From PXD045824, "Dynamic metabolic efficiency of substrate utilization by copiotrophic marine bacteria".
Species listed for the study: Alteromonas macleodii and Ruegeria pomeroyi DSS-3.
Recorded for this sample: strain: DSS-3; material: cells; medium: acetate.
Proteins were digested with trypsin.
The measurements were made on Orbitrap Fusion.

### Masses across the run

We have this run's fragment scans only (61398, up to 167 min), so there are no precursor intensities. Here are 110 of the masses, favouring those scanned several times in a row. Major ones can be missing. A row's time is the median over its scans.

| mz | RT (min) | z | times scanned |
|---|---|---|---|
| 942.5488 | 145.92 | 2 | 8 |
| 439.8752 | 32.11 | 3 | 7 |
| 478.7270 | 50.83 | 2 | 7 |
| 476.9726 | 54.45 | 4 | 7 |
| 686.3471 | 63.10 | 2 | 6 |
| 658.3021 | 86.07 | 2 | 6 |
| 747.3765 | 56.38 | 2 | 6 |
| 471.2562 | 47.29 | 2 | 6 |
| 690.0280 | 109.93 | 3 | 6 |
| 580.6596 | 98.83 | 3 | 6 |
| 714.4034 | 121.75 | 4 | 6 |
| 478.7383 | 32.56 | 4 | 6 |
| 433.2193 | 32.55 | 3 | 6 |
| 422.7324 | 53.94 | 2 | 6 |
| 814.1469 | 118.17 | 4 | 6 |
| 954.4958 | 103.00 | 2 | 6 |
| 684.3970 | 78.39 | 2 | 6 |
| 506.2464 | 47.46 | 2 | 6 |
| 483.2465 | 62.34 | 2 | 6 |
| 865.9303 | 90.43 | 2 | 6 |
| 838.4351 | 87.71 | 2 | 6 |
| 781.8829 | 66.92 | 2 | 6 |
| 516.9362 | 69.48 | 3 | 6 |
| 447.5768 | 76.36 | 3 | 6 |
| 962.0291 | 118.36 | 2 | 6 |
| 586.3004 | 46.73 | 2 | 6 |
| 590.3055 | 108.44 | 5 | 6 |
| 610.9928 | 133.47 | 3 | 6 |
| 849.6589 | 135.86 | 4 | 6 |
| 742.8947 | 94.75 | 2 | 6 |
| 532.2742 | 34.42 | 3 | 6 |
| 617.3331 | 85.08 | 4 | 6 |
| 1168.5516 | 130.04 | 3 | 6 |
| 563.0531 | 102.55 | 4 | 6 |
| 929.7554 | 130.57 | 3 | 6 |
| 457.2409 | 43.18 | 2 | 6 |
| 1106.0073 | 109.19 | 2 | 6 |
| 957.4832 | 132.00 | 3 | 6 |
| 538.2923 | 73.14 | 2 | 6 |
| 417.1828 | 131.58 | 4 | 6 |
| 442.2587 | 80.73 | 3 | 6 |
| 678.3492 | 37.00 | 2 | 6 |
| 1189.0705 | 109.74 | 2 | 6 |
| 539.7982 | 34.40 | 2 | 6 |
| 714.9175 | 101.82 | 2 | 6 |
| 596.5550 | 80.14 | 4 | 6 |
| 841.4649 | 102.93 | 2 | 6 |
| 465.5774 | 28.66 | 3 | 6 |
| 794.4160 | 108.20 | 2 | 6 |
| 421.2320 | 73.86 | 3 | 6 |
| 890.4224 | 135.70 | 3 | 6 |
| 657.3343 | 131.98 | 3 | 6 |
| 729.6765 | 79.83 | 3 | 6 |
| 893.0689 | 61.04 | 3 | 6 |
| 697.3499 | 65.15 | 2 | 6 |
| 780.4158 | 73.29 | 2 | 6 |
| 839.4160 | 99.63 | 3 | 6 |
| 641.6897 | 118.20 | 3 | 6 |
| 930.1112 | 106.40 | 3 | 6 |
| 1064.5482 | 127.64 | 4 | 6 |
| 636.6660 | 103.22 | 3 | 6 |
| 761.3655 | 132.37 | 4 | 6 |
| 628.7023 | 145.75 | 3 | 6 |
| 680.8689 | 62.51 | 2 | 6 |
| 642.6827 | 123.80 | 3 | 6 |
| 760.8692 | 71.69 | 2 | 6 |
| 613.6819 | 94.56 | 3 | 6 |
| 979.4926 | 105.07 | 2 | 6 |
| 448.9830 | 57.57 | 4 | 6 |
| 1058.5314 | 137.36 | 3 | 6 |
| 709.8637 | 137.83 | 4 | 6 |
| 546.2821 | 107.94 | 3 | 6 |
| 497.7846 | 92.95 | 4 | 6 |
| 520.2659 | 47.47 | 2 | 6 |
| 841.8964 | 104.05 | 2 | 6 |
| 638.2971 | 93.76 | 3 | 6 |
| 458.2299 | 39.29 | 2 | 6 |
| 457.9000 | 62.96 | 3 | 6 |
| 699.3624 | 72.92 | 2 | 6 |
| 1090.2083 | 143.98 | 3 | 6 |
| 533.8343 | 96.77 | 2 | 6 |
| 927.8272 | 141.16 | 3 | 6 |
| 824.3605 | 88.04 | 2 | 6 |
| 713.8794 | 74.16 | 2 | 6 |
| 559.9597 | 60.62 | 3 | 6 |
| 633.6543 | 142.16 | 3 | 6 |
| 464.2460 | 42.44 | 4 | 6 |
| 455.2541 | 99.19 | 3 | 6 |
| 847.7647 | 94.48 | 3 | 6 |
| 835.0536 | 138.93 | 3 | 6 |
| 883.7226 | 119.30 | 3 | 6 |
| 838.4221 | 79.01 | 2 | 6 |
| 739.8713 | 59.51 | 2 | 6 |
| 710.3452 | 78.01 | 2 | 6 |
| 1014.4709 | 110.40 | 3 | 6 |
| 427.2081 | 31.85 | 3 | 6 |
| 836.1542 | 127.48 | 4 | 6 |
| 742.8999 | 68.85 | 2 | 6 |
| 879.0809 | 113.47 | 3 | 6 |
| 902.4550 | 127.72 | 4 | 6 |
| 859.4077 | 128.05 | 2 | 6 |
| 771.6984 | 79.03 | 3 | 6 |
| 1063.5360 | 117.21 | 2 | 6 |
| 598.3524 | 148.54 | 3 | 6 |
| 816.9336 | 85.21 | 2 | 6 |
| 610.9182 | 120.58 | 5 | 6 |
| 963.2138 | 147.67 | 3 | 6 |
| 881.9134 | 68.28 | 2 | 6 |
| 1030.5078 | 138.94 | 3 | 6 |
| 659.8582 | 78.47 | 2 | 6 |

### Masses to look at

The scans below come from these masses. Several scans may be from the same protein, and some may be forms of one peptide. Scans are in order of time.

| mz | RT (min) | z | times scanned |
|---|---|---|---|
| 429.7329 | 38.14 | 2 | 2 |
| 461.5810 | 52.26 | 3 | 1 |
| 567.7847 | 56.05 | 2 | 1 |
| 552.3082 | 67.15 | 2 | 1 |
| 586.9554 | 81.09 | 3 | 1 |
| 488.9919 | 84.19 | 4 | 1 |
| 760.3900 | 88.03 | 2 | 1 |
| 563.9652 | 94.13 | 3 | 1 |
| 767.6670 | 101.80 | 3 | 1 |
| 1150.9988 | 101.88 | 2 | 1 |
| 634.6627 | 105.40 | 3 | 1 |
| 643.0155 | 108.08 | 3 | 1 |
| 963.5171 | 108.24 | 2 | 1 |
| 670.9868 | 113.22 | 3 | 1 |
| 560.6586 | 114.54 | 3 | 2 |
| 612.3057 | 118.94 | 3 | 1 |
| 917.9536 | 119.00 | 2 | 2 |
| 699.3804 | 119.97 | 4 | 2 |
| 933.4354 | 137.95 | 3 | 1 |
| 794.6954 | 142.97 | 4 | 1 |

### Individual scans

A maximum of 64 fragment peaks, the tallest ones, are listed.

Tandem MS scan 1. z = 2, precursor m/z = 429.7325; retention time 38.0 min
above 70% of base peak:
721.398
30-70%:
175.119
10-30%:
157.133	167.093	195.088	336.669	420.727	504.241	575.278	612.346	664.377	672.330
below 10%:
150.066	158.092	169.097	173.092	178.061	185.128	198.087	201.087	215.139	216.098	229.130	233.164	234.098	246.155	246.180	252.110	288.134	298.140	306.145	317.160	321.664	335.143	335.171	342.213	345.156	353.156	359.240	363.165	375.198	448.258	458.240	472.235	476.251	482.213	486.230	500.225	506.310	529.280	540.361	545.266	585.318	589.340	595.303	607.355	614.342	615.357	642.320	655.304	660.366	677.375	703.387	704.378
Assignments:
m/z 721.398: y7
m/z 175.119: y1
m/z 195.088: b2
m/z 664.377: y6
m/z 420.727: parent-H2O²⁺
m/z 167.093: a2
m/z 500.225: b5
m/z 158.092: y1-NH3
m/z 229.130: y2-NH3
m/z 234.098: b3-H2O
m/z 363.165: internal GGTF
m/z 506.310: y4
m/z 607.355: y5
m/z 704.378: y7-NH3
m/z 246.155: y2
m/z 288.134: internal GTF-H2O
m/z 703.387: y7-H2O
m/z 482.213: b5-H2O
m/z 342.213: y3-NH3
m/z 216.098: internal GGT
m/z 359.240: y3
m/z 252.110: b3
m/z 353.156: b4
m/z 335.143: b4-H2O
m/z 589.340: y5-H2O
m/z 306.145: internal GTF
m/z 595.303: b6-H2O
m/z 198.087: internal GGT-H2O
Peptide: HGGTFIAR, near certain, 99%
Protein: DUF1330 domain-containing protein (SPO2032, Q5LRU2)
Another precursor seems to contribute: AIPAEAER [z=2] - b2 185.128, y3 375.198, y4 504.241, y5 575.278, y6 672.330

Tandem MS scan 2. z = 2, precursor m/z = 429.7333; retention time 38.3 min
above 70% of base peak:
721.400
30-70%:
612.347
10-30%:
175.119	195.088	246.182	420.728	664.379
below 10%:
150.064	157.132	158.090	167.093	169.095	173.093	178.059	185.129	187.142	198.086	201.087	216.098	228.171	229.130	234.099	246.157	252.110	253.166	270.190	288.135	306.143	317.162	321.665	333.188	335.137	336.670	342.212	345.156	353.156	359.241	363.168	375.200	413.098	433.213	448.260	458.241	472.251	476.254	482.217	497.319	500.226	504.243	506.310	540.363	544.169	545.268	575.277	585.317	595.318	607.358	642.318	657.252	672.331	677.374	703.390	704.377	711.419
The same precursor as scan 1 and at about the same time. Recurring here: scan 1's b5, y1, y2, y3, y4, y5, y6 and y7.
Assignments:
m/z 721.400: y7
m/z 195.088: b2
m/z 664.379: y6
m/z 175.119: y1
m/z 420.728: parent-H2O²⁺
m/z 167.093: a2
m/z 500.226: b5
m/z 234.099: b3-H2O
m/z 158.090: y1-NH3
m/z 229.130: y2-NH3
m/z 363.168: internal GGTF
m/z 607.358: y5
m/z 506.310: y4
m/z 704.377: y7-NH3
m/z 342.212: y3-NH3
m/z 703.390: y7-H2O
m/z 216.098: internal GGT
m/z 288.135: internal GTF-H2O
m/z 482.217: b5-H2O
m/z 246.157: y2
m/z 252.110: b3
m/z 359.241: y3
m/z 353.156: b4
m/z 306.143: internal GTF
m/z 198.086: internal GGT-H2O
Peptide: HGGTFIAR, near certain, 99%
Protein: DUF1330 domain-containing protein (SPO2032, Q5LRU2)
Another precursor seems to contribute: AIPAEAER [z=2] - b2 185.129, y3 375.200, y4 504.243, y5 575.277, y6 672.331

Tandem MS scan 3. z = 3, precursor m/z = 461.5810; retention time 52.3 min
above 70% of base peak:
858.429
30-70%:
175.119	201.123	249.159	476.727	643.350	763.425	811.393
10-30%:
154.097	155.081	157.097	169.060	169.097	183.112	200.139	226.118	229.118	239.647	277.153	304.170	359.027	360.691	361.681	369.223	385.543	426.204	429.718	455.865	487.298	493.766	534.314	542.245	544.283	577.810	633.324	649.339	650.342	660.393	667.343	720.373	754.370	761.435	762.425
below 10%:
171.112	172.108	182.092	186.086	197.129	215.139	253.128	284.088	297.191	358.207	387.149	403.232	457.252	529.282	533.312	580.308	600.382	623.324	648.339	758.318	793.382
Assignments:
m/z 858.429: y7
m/z 175.119: y1
m/z 201.123: a2
m/z 385.543: y10³⁺
m/z 229.118: b2
m/z 429.718: y7²⁺
m/z 577.810: y10²⁺
m/z 493.766: y8²⁺
m/z 633.324: y5
m/z 529.282: y9²⁺
m/z 403.232: y3
m/z 297.191: internal PAK
Peptide: IDPAKPQTELDR, near certain, 99%
Protein: Efflux transporter, RND family, MFP subunit (SPO0292, Q5LX70)

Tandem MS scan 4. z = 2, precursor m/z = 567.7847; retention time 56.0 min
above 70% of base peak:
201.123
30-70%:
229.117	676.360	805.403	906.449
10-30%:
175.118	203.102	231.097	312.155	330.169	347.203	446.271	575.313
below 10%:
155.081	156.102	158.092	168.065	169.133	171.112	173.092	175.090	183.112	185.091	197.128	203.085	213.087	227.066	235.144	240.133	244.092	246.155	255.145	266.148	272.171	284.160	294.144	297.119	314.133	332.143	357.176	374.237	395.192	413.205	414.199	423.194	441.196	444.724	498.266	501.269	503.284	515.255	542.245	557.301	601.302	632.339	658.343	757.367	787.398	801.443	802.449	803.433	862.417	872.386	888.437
Assignments:
m/z 201.123: a2
m/z 676.360: y6
m/z 906.449: y8
m/z 805.403: y7
m/z 229.117: b2
m/z 231.097: internal TE
m/z 446.271: y4
m/z 575.313: y5
m/z 175.118: y1
m/z 203.102: internal TE-CO
m/z 312.155: b3-H2O
m/z 347.203: y3
m/z 330.169: b3
m/z 444.724: y8-H2O²⁺
m/z 787.398: y7-H2O
m/z 888.437: y8-H2O
m/z 213.087: internal TE-H2O
m/z 246.155: y2
m/z 441.196: b4-H2O
m/z 158.092: y1-NH3
m/z 557.301: y5-H2O
m/z 173.092: internal TA
m/z 332.143: internal TET
m/z 314.133: internal TET-H2O
m/z 658.343: y6-H2O
m/z 155.081: internal TA-H2O
m/z 501.269: y9-H2O²⁺
m/z 542.245: b5-H2O
Peptide: DLTETEVTAR, near certain, 99%
Protein: Efflux transporter, RND family, MFP subunit (SPO0292, Q5LX70)
Another precursor seems to contribute: MAQGQIENLK [z=2] - b2 203.085, y3 374.237, y4 503.284, y7 801.443, b8 872.386

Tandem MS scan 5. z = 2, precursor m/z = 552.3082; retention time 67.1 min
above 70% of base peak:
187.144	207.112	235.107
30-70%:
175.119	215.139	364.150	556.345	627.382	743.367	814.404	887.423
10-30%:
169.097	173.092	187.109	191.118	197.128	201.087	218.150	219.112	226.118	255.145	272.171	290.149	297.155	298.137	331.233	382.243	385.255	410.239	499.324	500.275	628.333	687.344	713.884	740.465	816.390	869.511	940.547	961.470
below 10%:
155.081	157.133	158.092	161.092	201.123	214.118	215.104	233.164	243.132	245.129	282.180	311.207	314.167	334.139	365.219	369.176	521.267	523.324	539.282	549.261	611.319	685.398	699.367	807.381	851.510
Assignments:
m/z 207.112: a2
m/z 235.107: b2
m/z 627.382: y7
m/z 556.345: y6
m/z 364.150: b3
m/z 740.465: y8
m/z 869.511: y9
m/z 297.155: internal AGPA
m/z 218.150: y2
m/z 226.118: internal AGP
m/z 499.324: y5
m/z 940.547: y10
m/z 331.233: y3
m/z 201.123: y2-NH3
m/z 282.180: internal PAI
Peptide: YAELAGPAIAK, near certain, 99%
Protein: DUF1330 domain-containing protein (SPO2032, Q5LRU2)
Another precursor seems to contribute: AAFADQDLPR [z=2] - y1 175.119, y2 272.171, b3 290.149, y3 385.255, y6 743.367, y7 814.404, y8 961.470

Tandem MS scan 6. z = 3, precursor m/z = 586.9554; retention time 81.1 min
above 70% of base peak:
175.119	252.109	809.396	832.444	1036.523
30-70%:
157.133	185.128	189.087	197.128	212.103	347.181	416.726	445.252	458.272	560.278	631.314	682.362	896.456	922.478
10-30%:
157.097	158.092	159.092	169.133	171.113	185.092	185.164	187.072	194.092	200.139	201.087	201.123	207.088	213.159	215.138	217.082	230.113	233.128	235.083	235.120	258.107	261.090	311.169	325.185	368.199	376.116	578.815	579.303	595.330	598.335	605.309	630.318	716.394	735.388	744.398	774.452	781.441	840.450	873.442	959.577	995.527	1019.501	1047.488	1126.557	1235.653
Assignments:
m/z 175.119: y1
m/z 631.314: y6
m/z 445.252: y4
m/z 560.278: y5
m/z 744.398: y7
m/z 157.097: b2
m/z 158.092: y1-NH3
m/z 873.442: y8
Peptide: GVGSAAAAETAELADAQAR, very likely, 90%
Protein: Efflux transporter, RND family, MFP subunit (SPO0292, Q5LX70)

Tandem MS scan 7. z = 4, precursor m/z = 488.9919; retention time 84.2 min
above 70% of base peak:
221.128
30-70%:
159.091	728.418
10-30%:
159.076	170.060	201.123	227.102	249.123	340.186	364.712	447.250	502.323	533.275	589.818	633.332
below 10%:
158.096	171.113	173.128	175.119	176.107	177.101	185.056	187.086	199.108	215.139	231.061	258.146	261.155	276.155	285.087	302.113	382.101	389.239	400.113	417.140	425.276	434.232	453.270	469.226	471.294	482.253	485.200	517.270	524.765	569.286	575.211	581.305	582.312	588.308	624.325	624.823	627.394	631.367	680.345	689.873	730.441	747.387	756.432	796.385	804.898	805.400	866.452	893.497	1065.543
Assignments:
m/z 159.091: imm W
m/z 633.332: y11²⁺
m/z 533.275: y9²⁺
m/z 159.076: b2
m/z 447.250: y7²⁺
m/z 589.818: y10²⁺
m/z 1065.543: y9
m/z 805.400: y14²⁺ iso1
m/z 417.140: internal WDD
m/z 804.898: y14²⁺
m/z 756.432: y6
m/z 893.497: y7
m/z 747.387: y13²⁺
m/z 689.873: y12²⁺
m/z 624.823: y11-NH3²⁺
m/z 261.155: y2
m/z 471.294: y4
m/z 627.394: y5
m/z 258.146: internal SLG
m/z 575.211: b5
m/z 524.765: y9-NH3²⁺
m/z 624.325: y11-H2O²⁺
m/z 796.385: y14-NH3²⁺
m/z 581.305: y10-NH3²⁺
Peptide: SAWDDISLGDHERPLNK, near certain, 99%
Protein: Phosphoglycerate mutase family protein (SPO0523, Q5LW20)

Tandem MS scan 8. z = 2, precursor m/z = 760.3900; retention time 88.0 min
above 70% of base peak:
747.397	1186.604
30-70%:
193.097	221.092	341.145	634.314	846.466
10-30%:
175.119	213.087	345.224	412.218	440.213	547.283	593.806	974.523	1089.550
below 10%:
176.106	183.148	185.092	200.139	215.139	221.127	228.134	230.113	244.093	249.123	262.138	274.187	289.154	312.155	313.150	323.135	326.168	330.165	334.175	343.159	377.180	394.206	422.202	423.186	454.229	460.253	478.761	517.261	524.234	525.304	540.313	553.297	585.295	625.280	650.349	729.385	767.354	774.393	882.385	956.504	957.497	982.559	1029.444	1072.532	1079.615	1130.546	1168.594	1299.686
Assignments:
m/z 1186.604: y11
m/z 747.397: y7
m/z 634.314: y6
m/z 341.145: internal PDQ
m/z 221.092: b2
m/z 193.097: a2
m/z 846.466: y8
m/z 440.213: internal PDQV
m/z 593.806: y11²⁺
m/z 1089.550: y10
m/z 974.523: y9
m/z 345.224: y3
m/z 213.087: internal PD
m/z 175.119: y1
m/z 547.283: y5
m/z 650.349: y12²⁺
m/z 553.297: internal PDQVI
m/z 957.497: y9-NH3
m/z 334.175: b3
m/z 244.093: internal DQ
m/z 585.295: y11-NH3²⁺
m/z 185.092: internal PD-CO
m/z 460.253: y4
m/z 478.761: y9-H2O²⁺
m/z 343.159: internal DQV
m/z 228.134: internal QV
m/z 1168.594: y11-H2O
m/z 454.229: internal LPDQ
m/z 200.139: internal QV-CO
m/z 1072.532: y10-NH3
m/z 326.168: internal LPD
m/z 1299.686: y12
m/z 274.187: y2
m/z 729.385: y7-H2O
Peptide: GYLPDQVISSDAVR, near certain, 99%
Protein: Phosphoglycerate mutase family protein (SPO0523, Q5LW20)

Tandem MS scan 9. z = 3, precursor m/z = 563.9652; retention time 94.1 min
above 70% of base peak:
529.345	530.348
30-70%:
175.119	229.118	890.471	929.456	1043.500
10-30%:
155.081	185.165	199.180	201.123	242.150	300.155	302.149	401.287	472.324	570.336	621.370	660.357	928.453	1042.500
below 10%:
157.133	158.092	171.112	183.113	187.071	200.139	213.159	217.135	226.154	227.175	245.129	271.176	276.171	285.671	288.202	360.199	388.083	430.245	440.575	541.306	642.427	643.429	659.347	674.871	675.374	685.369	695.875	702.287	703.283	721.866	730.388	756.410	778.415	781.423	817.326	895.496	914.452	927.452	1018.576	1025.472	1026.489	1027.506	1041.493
Assignments:
m/z 890.471: y8
m/z 175.119: y1
m/z 229.118: b2
m/z 300.155: b3
m/z 660.357: y12²⁺
m/z 302.149: internal PGF
m/z 201.123: a2
m/z 621.370: y5
m/z 430.245: internal PGFK
m/z 158.092: y1-NH3
m/z 695.875: y13²⁺
Peptide: LDAAPGFKPGDFVTVR, very likely, 90%
Protein: Efflux transporter, RND family, MFP subunit (SPO0292, Q5LX70)

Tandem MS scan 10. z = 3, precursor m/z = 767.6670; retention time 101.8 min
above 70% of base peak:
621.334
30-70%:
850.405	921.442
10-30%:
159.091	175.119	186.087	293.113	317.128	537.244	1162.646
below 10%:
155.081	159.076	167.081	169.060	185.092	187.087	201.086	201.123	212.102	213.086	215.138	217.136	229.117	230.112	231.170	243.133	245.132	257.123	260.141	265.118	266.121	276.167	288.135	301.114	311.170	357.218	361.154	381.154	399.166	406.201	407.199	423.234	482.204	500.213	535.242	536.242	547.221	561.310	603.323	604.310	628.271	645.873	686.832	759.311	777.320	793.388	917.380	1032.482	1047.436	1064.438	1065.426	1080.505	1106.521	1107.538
Assignments:
m/z 621.334: y5
m/z 850.405: y8
m/z 921.442: y9
m/z 159.091: imm W
m/z 186.087: internal GQ
m/z 175.119: y1
m/z 317.128: internal MGQ
m/z 1106.521: y11
m/z 500.213: b4-H2O
m/z 311.170: y5²⁺
m/z 399.166: b3-H2O
m/z 793.388: y7
m/z 212.102: internal TQ-H2O
m/z 201.086: internal AE
m/z 230.112: internal TQ
m/z 759.311: b6-H2O
m/z 604.310: y5-NH3
m/z 628.271: b5-H2O
m/z 1064.438: b9
m/z 423.234: y3
m/z 260.141: internal TW-CO
m/z 159.076: internal SA
m/z 917.380: b8-H2O
m/z 276.167: y2
m/z 213.086: b2-H2O
m/z 361.154: internal TQM
m/z 301.114: internal AGGD
m/z 288.135: internal TW
m/z 777.320: b6
m/z 603.323: y5-H2O
m/z 257.123: internal GQA
m/z 1032.482: y10-NH3
Peptide: ETWTQMSAEMGQAGGDPTFTR, near certain, 99%
Protein: Phosphoglycerate mutase family protein (SPO0523, Q5LW20)

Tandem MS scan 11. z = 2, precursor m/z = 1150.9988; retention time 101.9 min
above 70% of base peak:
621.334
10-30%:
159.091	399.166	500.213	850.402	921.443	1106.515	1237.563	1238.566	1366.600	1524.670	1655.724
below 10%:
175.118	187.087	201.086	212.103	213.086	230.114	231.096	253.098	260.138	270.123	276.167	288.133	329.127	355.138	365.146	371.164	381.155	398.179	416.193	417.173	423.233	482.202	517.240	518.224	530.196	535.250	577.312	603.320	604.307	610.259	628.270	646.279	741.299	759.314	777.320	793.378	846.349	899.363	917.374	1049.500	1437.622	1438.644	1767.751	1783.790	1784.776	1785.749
Same neutral mass as scan 10, at another charge and at about the same time. The peaks in common include scan 10's y1, y2, y3, y5, y7, y8, y9 and y11.
Assignments:
m/z 621.334: y5
m/z 1106.515: y11
m/z 1524.670: y15
m/z 159.091: imm W
m/z 1655.724: y16
m/z 850.402: y8
m/z 1238.566: y12 iso1
m/z 1237.563: y12
m/z 1366.600: y13
m/z 921.443: y9
m/z 399.166: b3-H2O
m/z 500.213: b4-H2O
m/z 1437.622: y14
m/z 230.114: internal TQ
m/z 175.118: y1
m/z 276.167: y2
m/z 288.133: internal TW
m/z 759.314: b6-H2O
m/z 518.224: b4
m/z 1049.500: y10
m/z 604.307: y5-NH3
m/z 423.233: y3
m/z 777.320: b6
m/z 646.279: b5
m/z 628.270: b5-H2O
m/z 793.378: y7
m/z 1783.790: y17
m/z 416.193: internal WTQ
m/z 603.320: y5-H2O
m/z 846.349: b7-H2O
m/z 417.173: b3
m/z 517.240: internal TWTQ
m/z 917.374: b8-H2O
m/z 213.086: b2-H2O
m/z 270.123: internal TW-H2O
m/z 260.138: internal TW-CO
m/z 231.096: b2
m/z 398.179: internal WTQ-H2O
m/z 201.086: internal AE
m/z 212.103: internal TQ-H2O
Peptide: ETWTQMSAEMGQAGGDPTFTR, near certain, 99%
Protein: Phosphoglycerate mutase family protein (SPO0523, Q5LW20)

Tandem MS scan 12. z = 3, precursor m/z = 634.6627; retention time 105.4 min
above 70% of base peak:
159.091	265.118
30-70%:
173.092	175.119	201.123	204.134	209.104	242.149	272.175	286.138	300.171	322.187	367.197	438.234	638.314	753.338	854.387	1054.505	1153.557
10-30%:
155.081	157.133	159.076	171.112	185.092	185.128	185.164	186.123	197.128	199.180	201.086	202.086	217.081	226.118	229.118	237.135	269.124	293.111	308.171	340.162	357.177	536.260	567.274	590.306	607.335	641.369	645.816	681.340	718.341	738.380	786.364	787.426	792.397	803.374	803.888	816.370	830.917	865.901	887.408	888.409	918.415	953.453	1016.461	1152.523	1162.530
Assignments:
m/z 159.091: imm W
m/z 204.134: y2
m/z 1054.505: y10
m/z 638.314: y6
m/z 322.187: internal IAH
m/z 367.197: y3
m/z 854.387: y8
m/z 438.234: y4
m/z 242.149: b3
m/z 753.338: y7
m/z 645.816: y12²⁺
m/z 830.917: y15²⁺
m/z 308.171: internal AHV
m/z 681.340: y13²⁺
m/z 186.123: y2-H2O
m/z 953.453: y9
m/z 567.274: y5
Peptide: GALWIAHVTVTDAEAYGK, near certain, 99%
Protein: DUF1330 domain-containing protein (SPO2032, Q5LRU2)

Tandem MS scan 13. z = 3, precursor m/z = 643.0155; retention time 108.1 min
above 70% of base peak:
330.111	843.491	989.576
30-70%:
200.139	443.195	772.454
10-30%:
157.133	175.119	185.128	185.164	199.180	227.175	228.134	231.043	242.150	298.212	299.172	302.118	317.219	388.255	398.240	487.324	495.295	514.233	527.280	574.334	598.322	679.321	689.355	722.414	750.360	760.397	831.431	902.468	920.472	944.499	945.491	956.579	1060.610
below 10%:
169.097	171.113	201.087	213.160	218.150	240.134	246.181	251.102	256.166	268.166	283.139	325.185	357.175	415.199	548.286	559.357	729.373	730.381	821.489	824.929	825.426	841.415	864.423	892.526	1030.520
Assignments:
m/z 185.128: b2
m/z 760.397: y7
m/z 157.133: a2
m/z 902.468: y9
m/z 175.119: y1
m/z 831.431: y8
m/z 298.212: b3
m/z 574.334: y5
m/z 689.355: y6
m/z 1030.520: y10
Peptide: ALILAGDELQAAADQSALR isolated at M+1, very likely, 90%
Protein: Efflux transporter, RND family, MFP subunit (SPO0292, Q5LX70)

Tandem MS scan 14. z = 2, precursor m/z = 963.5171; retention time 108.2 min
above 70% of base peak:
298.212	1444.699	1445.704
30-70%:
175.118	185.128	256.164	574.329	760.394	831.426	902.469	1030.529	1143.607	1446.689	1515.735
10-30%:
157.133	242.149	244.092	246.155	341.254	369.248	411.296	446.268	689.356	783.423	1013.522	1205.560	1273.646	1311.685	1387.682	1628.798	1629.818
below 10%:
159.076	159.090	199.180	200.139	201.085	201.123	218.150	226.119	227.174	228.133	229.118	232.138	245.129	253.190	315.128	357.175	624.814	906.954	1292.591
Assignments:
m/z 298.212: b3
m/z 1445.704: y14 iso1
m/z 1444.699: y14
m/z 902.469: y9
m/z 1515.735: y15
m/z 1030.529: y10
m/z 185.128: b2
m/z 175.118: y1
m/z 574.329: y5
m/z 831.426: y8
m/z 760.394: y7
m/z 1143.607: y11
m/z 411.296: b4
m/z 1387.682: y13
m/z 689.356: y6
m/z 157.133: a2
m/z 446.268: y4
m/z 783.423: b8
m/z 244.092: internal DQ
m/z 242.149: internal LQ
m/z 199.180: internal LI-CO
m/z 227.174: internal LI
m/z 315.128: internal ADQ
m/z 357.175: internal LAGD
m/z 159.076: internal SA
Peptide: ALILAGDELQAAADQSALR, near certain, 99%
Protein: Efflux transporter, RND family, MFP subunit (SPO0292, Q5LX70)

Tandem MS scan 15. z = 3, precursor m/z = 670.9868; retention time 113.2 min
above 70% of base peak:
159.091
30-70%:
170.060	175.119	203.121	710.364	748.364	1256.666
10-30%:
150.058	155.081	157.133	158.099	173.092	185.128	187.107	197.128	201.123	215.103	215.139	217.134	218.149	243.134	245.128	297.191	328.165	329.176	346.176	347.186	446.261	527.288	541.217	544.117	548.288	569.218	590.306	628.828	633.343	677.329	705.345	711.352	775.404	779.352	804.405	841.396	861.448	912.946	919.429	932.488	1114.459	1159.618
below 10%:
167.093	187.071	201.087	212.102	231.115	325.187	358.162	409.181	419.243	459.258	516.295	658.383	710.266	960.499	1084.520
Assignments:
m/z 159.091: imm W
m/z 1256.666: y12
m/z 175.119: y1
m/z 748.364: y6
m/z 861.448: y7
m/z 932.488: y8
m/z 677.329: y5
m/z 548.288: y4
m/z 775.404: y15²⁺
m/z 912.946: y17²⁺
m/z 1159.618: y11
m/z 212.102: internal PGG
m/z 419.243: y3
m/z 325.187: internal PGGI
m/z 409.181: internal DVGH
Peptide: WC(cam)DVGHPGGIALAEEMLR, near certain, 99%
Protein: Nucleotidyltransferase family protein (SPO3871, Q5LLQ1)

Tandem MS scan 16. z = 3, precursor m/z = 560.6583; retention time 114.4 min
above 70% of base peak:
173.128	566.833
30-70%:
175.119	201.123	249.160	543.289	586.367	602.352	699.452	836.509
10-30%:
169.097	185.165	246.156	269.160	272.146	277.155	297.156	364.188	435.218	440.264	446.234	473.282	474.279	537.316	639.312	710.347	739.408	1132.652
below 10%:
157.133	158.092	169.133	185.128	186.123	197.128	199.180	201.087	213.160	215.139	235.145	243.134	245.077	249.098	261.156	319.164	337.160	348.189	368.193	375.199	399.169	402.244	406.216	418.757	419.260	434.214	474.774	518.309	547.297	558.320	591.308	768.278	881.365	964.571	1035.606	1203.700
Assignments:
m/z 173.128: a2
m/z 566.833: y10²⁺
m/z 249.160: internal LY-CO
m/z 586.367: y5
m/z 836.509: y7
m/z 201.123: b2
m/z 699.452: y6
m/z 175.119: y1
m/z 602.352: y11²⁺
m/z 277.155: internal LY
m/z 1132.652: y10
m/z 474.279: y8-NH3²⁺
m/z 297.156: internal PAQ
m/z 169.097: internal AP
m/z 473.282: y4
m/z 364.188: b3
m/z 348.189: internal YLA
m/z 1035.606: y9
m/z 434.214: internal PAQH
m/z 157.133: internal LA-CO
m/z 964.571: y8
m/z 518.309: y9²⁺
m/z 558.320: y10-NH3²⁺
m/z 547.297: internal PAQHI
m/z 158.092: y1-NH3
m/z 402.244: y3
m/z 418.757: y7²⁺
m/z 1203.700: y11
m/z 185.128: internal LA
m/z 368.193: internal APAQ
m/z 337.160: internal AQH
Peptide: SLYLAPAQHILANLR, near certain, 99%
Protein: Phosphoglycerate mutase family protein (SPO0523, Q5LW20)

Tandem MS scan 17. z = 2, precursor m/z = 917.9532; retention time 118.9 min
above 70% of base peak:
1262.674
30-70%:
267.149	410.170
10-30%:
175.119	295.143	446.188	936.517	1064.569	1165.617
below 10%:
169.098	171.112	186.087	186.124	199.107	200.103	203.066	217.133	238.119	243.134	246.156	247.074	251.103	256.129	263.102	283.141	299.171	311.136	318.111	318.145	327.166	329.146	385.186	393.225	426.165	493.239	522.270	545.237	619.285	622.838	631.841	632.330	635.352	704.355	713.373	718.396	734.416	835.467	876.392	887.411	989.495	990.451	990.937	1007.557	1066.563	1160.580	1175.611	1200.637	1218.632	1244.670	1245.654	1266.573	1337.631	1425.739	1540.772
Assignments:
m/z 1262.674: y12
m/z 410.170: b3
m/z 267.149: a2
m/z 295.143: b2
m/z 1165.617: y11
m/z 1064.569: y10
m/z 936.517: y8
m/z 175.119: y1
m/z 1007.557: y9
m/z 393.225: y3
m/z 631.841: y12²⁺
m/z 1540.772: y14
m/z 635.352: y5
m/z 835.467: y7
m/z 1244.670: y12-H2O
m/z 1425.739: y13
m/z 171.112: internal PT-CO
m/z 734.416: y6
m/z 1245.654: y12-NH3
m/z 199.107: internal PT
m/z 256.129: internal PTG
m/z 327.166: internal PTGA
m/z 263.102: internal FD
m/z 522.270: y4
m/z 426.165: internal FDY
m/z 238.119: internal PTG-H2O
m/z 246.156: y2
m/z 713.373: y13²⁺
m/z 243.134: internal IE
m/z 622.838: y12-H2O²⁺
Peptide: FFDYPTGATTVIEFAR, near certain, 99%
Protein: Phosphoglycerate mutase family protein (SPO0523, Q5LW20)

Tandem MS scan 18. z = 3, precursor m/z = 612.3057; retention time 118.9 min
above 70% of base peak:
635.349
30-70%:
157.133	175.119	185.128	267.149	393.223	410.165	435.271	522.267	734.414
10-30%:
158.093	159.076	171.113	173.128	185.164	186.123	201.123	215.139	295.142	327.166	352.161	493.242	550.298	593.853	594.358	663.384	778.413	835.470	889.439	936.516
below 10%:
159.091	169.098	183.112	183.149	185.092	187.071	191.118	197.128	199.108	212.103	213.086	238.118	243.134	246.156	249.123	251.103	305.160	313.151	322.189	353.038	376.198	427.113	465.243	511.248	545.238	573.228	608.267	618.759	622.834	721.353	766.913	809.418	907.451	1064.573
The same neutral mass as scan 17, in a different charge state and at about the same time. Shared peaks include that scan's y2, y3, y4, y5, y6, y7, y8 and y10.
Assignments:
m/z 635.349: y5
m/z 175.119: y1
m/z 267.149: a2
m/z 522.267: y4
m/z 393.223: y3
m/z 734.414: y6
m/z 410.165: b3
m/z 835.470: y7
m/z 295.142: b2
m/z 171.113: internal PT-CO
m/z 201.123: internal TV
m/z 215.139: internal IE-CO
m/z 173.128: internal TV-CO
m/z 936.516: y8
m/z 158.093: y1-NH3
m/z 327.166: internal PTGA
m/z 159.076: internal TG
m/z 246.156: y2
m/z 243.134: internal IE
m/z 199.108: internal PT
m/z 545.238: a4
m/z 376.198: y3-NH3
m/z 622.834: y12-H2O²⁺
m/z 1064.573: y10
m/z 573.228: b4
m/z 183.112: internal TV-H2O
Peptide: FFDYPTGATTVIEFAR, near certain, 99%
Protein: Phosphoglycerate mutase family protein (SPO0523, Q5LW20)

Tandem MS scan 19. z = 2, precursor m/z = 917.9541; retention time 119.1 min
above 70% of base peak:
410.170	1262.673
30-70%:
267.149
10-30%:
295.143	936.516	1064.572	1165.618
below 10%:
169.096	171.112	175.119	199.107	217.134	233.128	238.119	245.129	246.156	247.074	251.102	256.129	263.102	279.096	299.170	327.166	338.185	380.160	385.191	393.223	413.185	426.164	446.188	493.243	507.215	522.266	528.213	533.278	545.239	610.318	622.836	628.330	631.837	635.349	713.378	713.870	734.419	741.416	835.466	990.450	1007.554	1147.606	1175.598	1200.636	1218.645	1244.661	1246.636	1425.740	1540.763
The same neutral mass as scan 18, at another charge and at about the same time. Recurring here: scan 18's y2, y3, y4, y5, y6, y7, y8 and y10.
Assignments:
m/z 1262.673: y12
m/z 410.170: b3
m/z 267.149: a2
m/z 295.143: b2
m/z 1064.572: y10
m/z 1165.618: y11
m/z 936.516: y8
m/z 1540.763: y14
m/z 631.837: y12²⁺
m/z 635.349: y5
m/z 1007.554: y9
m/z 835.466: y7
m/z 251.102: internal DY-CO
m/z 175.119: y1
m/z 1425.740: y13
m/z 393.223: y3
m/z 1244.661: y12-H2O
m/z 522.266: y4
m/z 734.419: y6
m/z 199.107: internal PT
m/z 327.166: internal PTGA
m/z 256.129: internal PTG
m/z 263.102: internal FD
m/z 171.112: internal PT-CO
m/z 1147.606: y11-H2O
m/z 238.119: internal PTG-H2O
m/z 622.836: y12-H2O²⁺
m/z 279.096: internal DY
m/z 713.378: y13²⁺
m/z 246.156: y2
m/z 426.164: internal FDY
Peptide: FFDYPTGATTVIEFAR, near certain, 99%
Protein: Phosphoglycerate mutase family protein (SPO0523, Q5LW20)

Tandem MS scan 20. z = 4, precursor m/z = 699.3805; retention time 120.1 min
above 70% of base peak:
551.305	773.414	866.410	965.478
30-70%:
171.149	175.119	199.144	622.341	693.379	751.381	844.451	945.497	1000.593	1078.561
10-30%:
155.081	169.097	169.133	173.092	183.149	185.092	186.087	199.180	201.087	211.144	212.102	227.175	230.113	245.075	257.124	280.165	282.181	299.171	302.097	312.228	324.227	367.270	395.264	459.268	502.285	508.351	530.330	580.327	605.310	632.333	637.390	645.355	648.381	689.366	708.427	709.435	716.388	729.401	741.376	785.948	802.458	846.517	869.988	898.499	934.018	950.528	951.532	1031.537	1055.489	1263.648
Assignments:
m/z 965.478: y9
m/z 866.410: y8
m/z 551.305: y5
m/z 171.149: a2
m/z 199.144: b2
m/z 622.341: y6
m/z 751.381: y7
m/z 1000.593: b10
m/z 175.119: y1
m/z 1078.561: y10
m/z 186.087: internal GQ
m/z 169.097: internal AP
m/z 312.228: b3
m/z 201.087: internal AE
m/z 257.124: internal AGQ
m/z 846.517: b8
m/z 173.092: internal AE-CO
m/z 1263.648: y12
m/z 299.171: internal GQI
m/z 155.081: internal PG
m/z 199.180: internal LL-CO
m/z 605.310: y6-NH3
m/z 227.175: internal LL
m/z 212.102: internal NP
m/z 648.381: b13-H2O²⁺
m/z 741.376: y14²⁺
m/z 245.075: internal DE
Peptide: VVLLLGHNPGIAEFAGQIVDEAPAHAR, near certain, 99%
Protein: Phosphoglycerate mutase family protein (SPO0523, Q5LW20)

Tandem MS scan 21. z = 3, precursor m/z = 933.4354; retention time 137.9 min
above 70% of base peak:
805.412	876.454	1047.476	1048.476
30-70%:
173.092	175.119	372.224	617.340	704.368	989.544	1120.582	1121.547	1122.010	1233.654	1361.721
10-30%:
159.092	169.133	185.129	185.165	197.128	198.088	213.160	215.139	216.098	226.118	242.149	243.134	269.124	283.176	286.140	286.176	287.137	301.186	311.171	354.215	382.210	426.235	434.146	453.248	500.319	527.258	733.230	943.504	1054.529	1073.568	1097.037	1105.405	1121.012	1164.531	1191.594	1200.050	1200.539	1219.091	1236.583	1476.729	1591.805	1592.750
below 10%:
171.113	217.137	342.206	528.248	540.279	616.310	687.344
Assignments: no ion series assigned
Peptide: unknown

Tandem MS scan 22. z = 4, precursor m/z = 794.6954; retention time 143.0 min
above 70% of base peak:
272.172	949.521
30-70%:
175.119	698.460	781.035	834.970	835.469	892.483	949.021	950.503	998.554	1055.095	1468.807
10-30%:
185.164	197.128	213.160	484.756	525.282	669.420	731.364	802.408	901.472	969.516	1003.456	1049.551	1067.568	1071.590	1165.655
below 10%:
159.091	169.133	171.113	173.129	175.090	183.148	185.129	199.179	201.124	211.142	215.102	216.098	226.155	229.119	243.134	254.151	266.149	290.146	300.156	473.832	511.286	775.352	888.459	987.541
Assignments:
m/z 949.521: y16²⁺ iso1
m/z 698.460: y6
m/z 949.021: y16²⁺
m/z 892.483: y15²⁺
m/z 835.469: y14²⁺ iso1
m/z 175.119: y1
m/z 950.503: b11-H2O
m/z 998.554: y17²⁺
m/z 834.970: y14²⁺
m/z 1055.095: y18²⁺
m/z 1049.551: b12-H2O
m/z 669.420: y11²⁺
m/z 1067.568: b12
m/z 300.156: internal ALD
m/z 183.148: a2
m/z 211.142: b2
Peptide: LPASALDAAGTVLVLDSEDRLEQLPVTLIR, very likely, 90%
Protein: Efflux transporter, RND family, MFP subunit (SPO0292, Q5LX70)

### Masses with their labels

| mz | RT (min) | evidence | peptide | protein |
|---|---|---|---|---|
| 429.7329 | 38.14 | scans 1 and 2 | HGGTFIAR | DUF1330 domain-containing protein (Q5LRU2) |
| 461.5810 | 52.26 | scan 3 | IDPAKPQTELDR | Efflux transporter, RND family, MFP subunit (Q5LX70) |
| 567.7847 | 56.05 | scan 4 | DLTETEVTAR | Efflux transporter, RND family, MFP subunit (Q5LX70) |
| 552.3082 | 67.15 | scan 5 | YAELAGPAIAK | DUF1330 domain-containing protein (Q5LRU2) |
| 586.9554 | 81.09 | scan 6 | GVGSAAAAETAELADAQAR | Efflux transporter, RND family, MFP subunit (Q5LX70) |
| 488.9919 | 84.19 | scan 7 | SAWDDISLGDHERPLNK | Phosphoglycerate mutase family protein (Q5LW20) |
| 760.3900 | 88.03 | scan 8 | GYLPDQVISSDAVR | Phosphoglycerate mutase family protein (Q5LW20) |
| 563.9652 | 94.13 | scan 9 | LDAAPGFKPGDFVTVR | Efflux transporter, RND family, MFP subunit (Q5LX70) |
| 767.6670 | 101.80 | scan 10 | ETWTQMSAEMGQAGGDPTFTR | Phosphoglycerate mutase family protein (Q5LW20) |
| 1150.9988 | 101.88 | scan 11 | ETWTQMSAEMGQAGGDPTFTR | Phosphoglycerate mutase family protein (Q5LW20) |
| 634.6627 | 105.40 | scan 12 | GALWIAHVTVTDAEAYGK | DUF1330 domain-containing protein (Q5LRU2) |
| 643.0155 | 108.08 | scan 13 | ALILAGDELQAAADQSALR isolated at M+1 | Efflux transporter, RND family, MFP subunit (Q5LX70) |
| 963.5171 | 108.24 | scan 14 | ALILAGDELQAAADQSALR | Efflux transporter, RND family, MFP subunit (Q5LX70) |
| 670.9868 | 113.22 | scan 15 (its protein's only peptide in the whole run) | WC(cam)DVGHPGGIALAEEMLR | Nucleotidyltransferase family protein (Q5LLQ1) (rests on one peptide) |
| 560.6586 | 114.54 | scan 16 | SLYLAPAQHILANLR | Phosphoglycerate mutase family protein (Q5LW20) |
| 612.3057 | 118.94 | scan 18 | FFDYPTGATTVIEFAR | Phosphoglycerate mutase family protein (Q5LW20) |
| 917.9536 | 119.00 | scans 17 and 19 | FFDYPTGATTVIEFAR | Phosphoglycerate mutase family protein (Q5LW20) |
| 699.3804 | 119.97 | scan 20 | VVLLLGHNPGIAEFAGQIVDEAPAHAR | Phosphoglycerate mutase family protein (Q5LW20) |
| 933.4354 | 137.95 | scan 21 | no label | - |
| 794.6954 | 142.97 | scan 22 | LPASALDAAGTVLVLDSEDRLEQLPVTLIR | Efflux transporter, RND family, MFP subunit (Q5LX70) |

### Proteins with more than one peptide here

- Scans 1, 2, 5 and 12: 3 peptides of DUF1330 domain-containing protein (SPO2032, Q5LRU2). These scans cover residues 2-38 of its 95 residues.
- Scans 3, 4, 6, 9, 13, 14 and 22: 6 peptides of Efflux transporter, RND family, MFP subunit (SPO0292, Q5LX70). These scans cover residues 110-121, 139-157, 171-189, 226-235, 329-344 and 356-385 of its 485 residues.
- Scans 7, 8, 10, 11, 16, 17, 18, 19 and 20: 6 peptides of Phosphoglycerate mutase family protein (SPO0523, Q5LW20). These scans cover residues 13-29, 46-59, 62-97 and 103-145 of its 169 residues.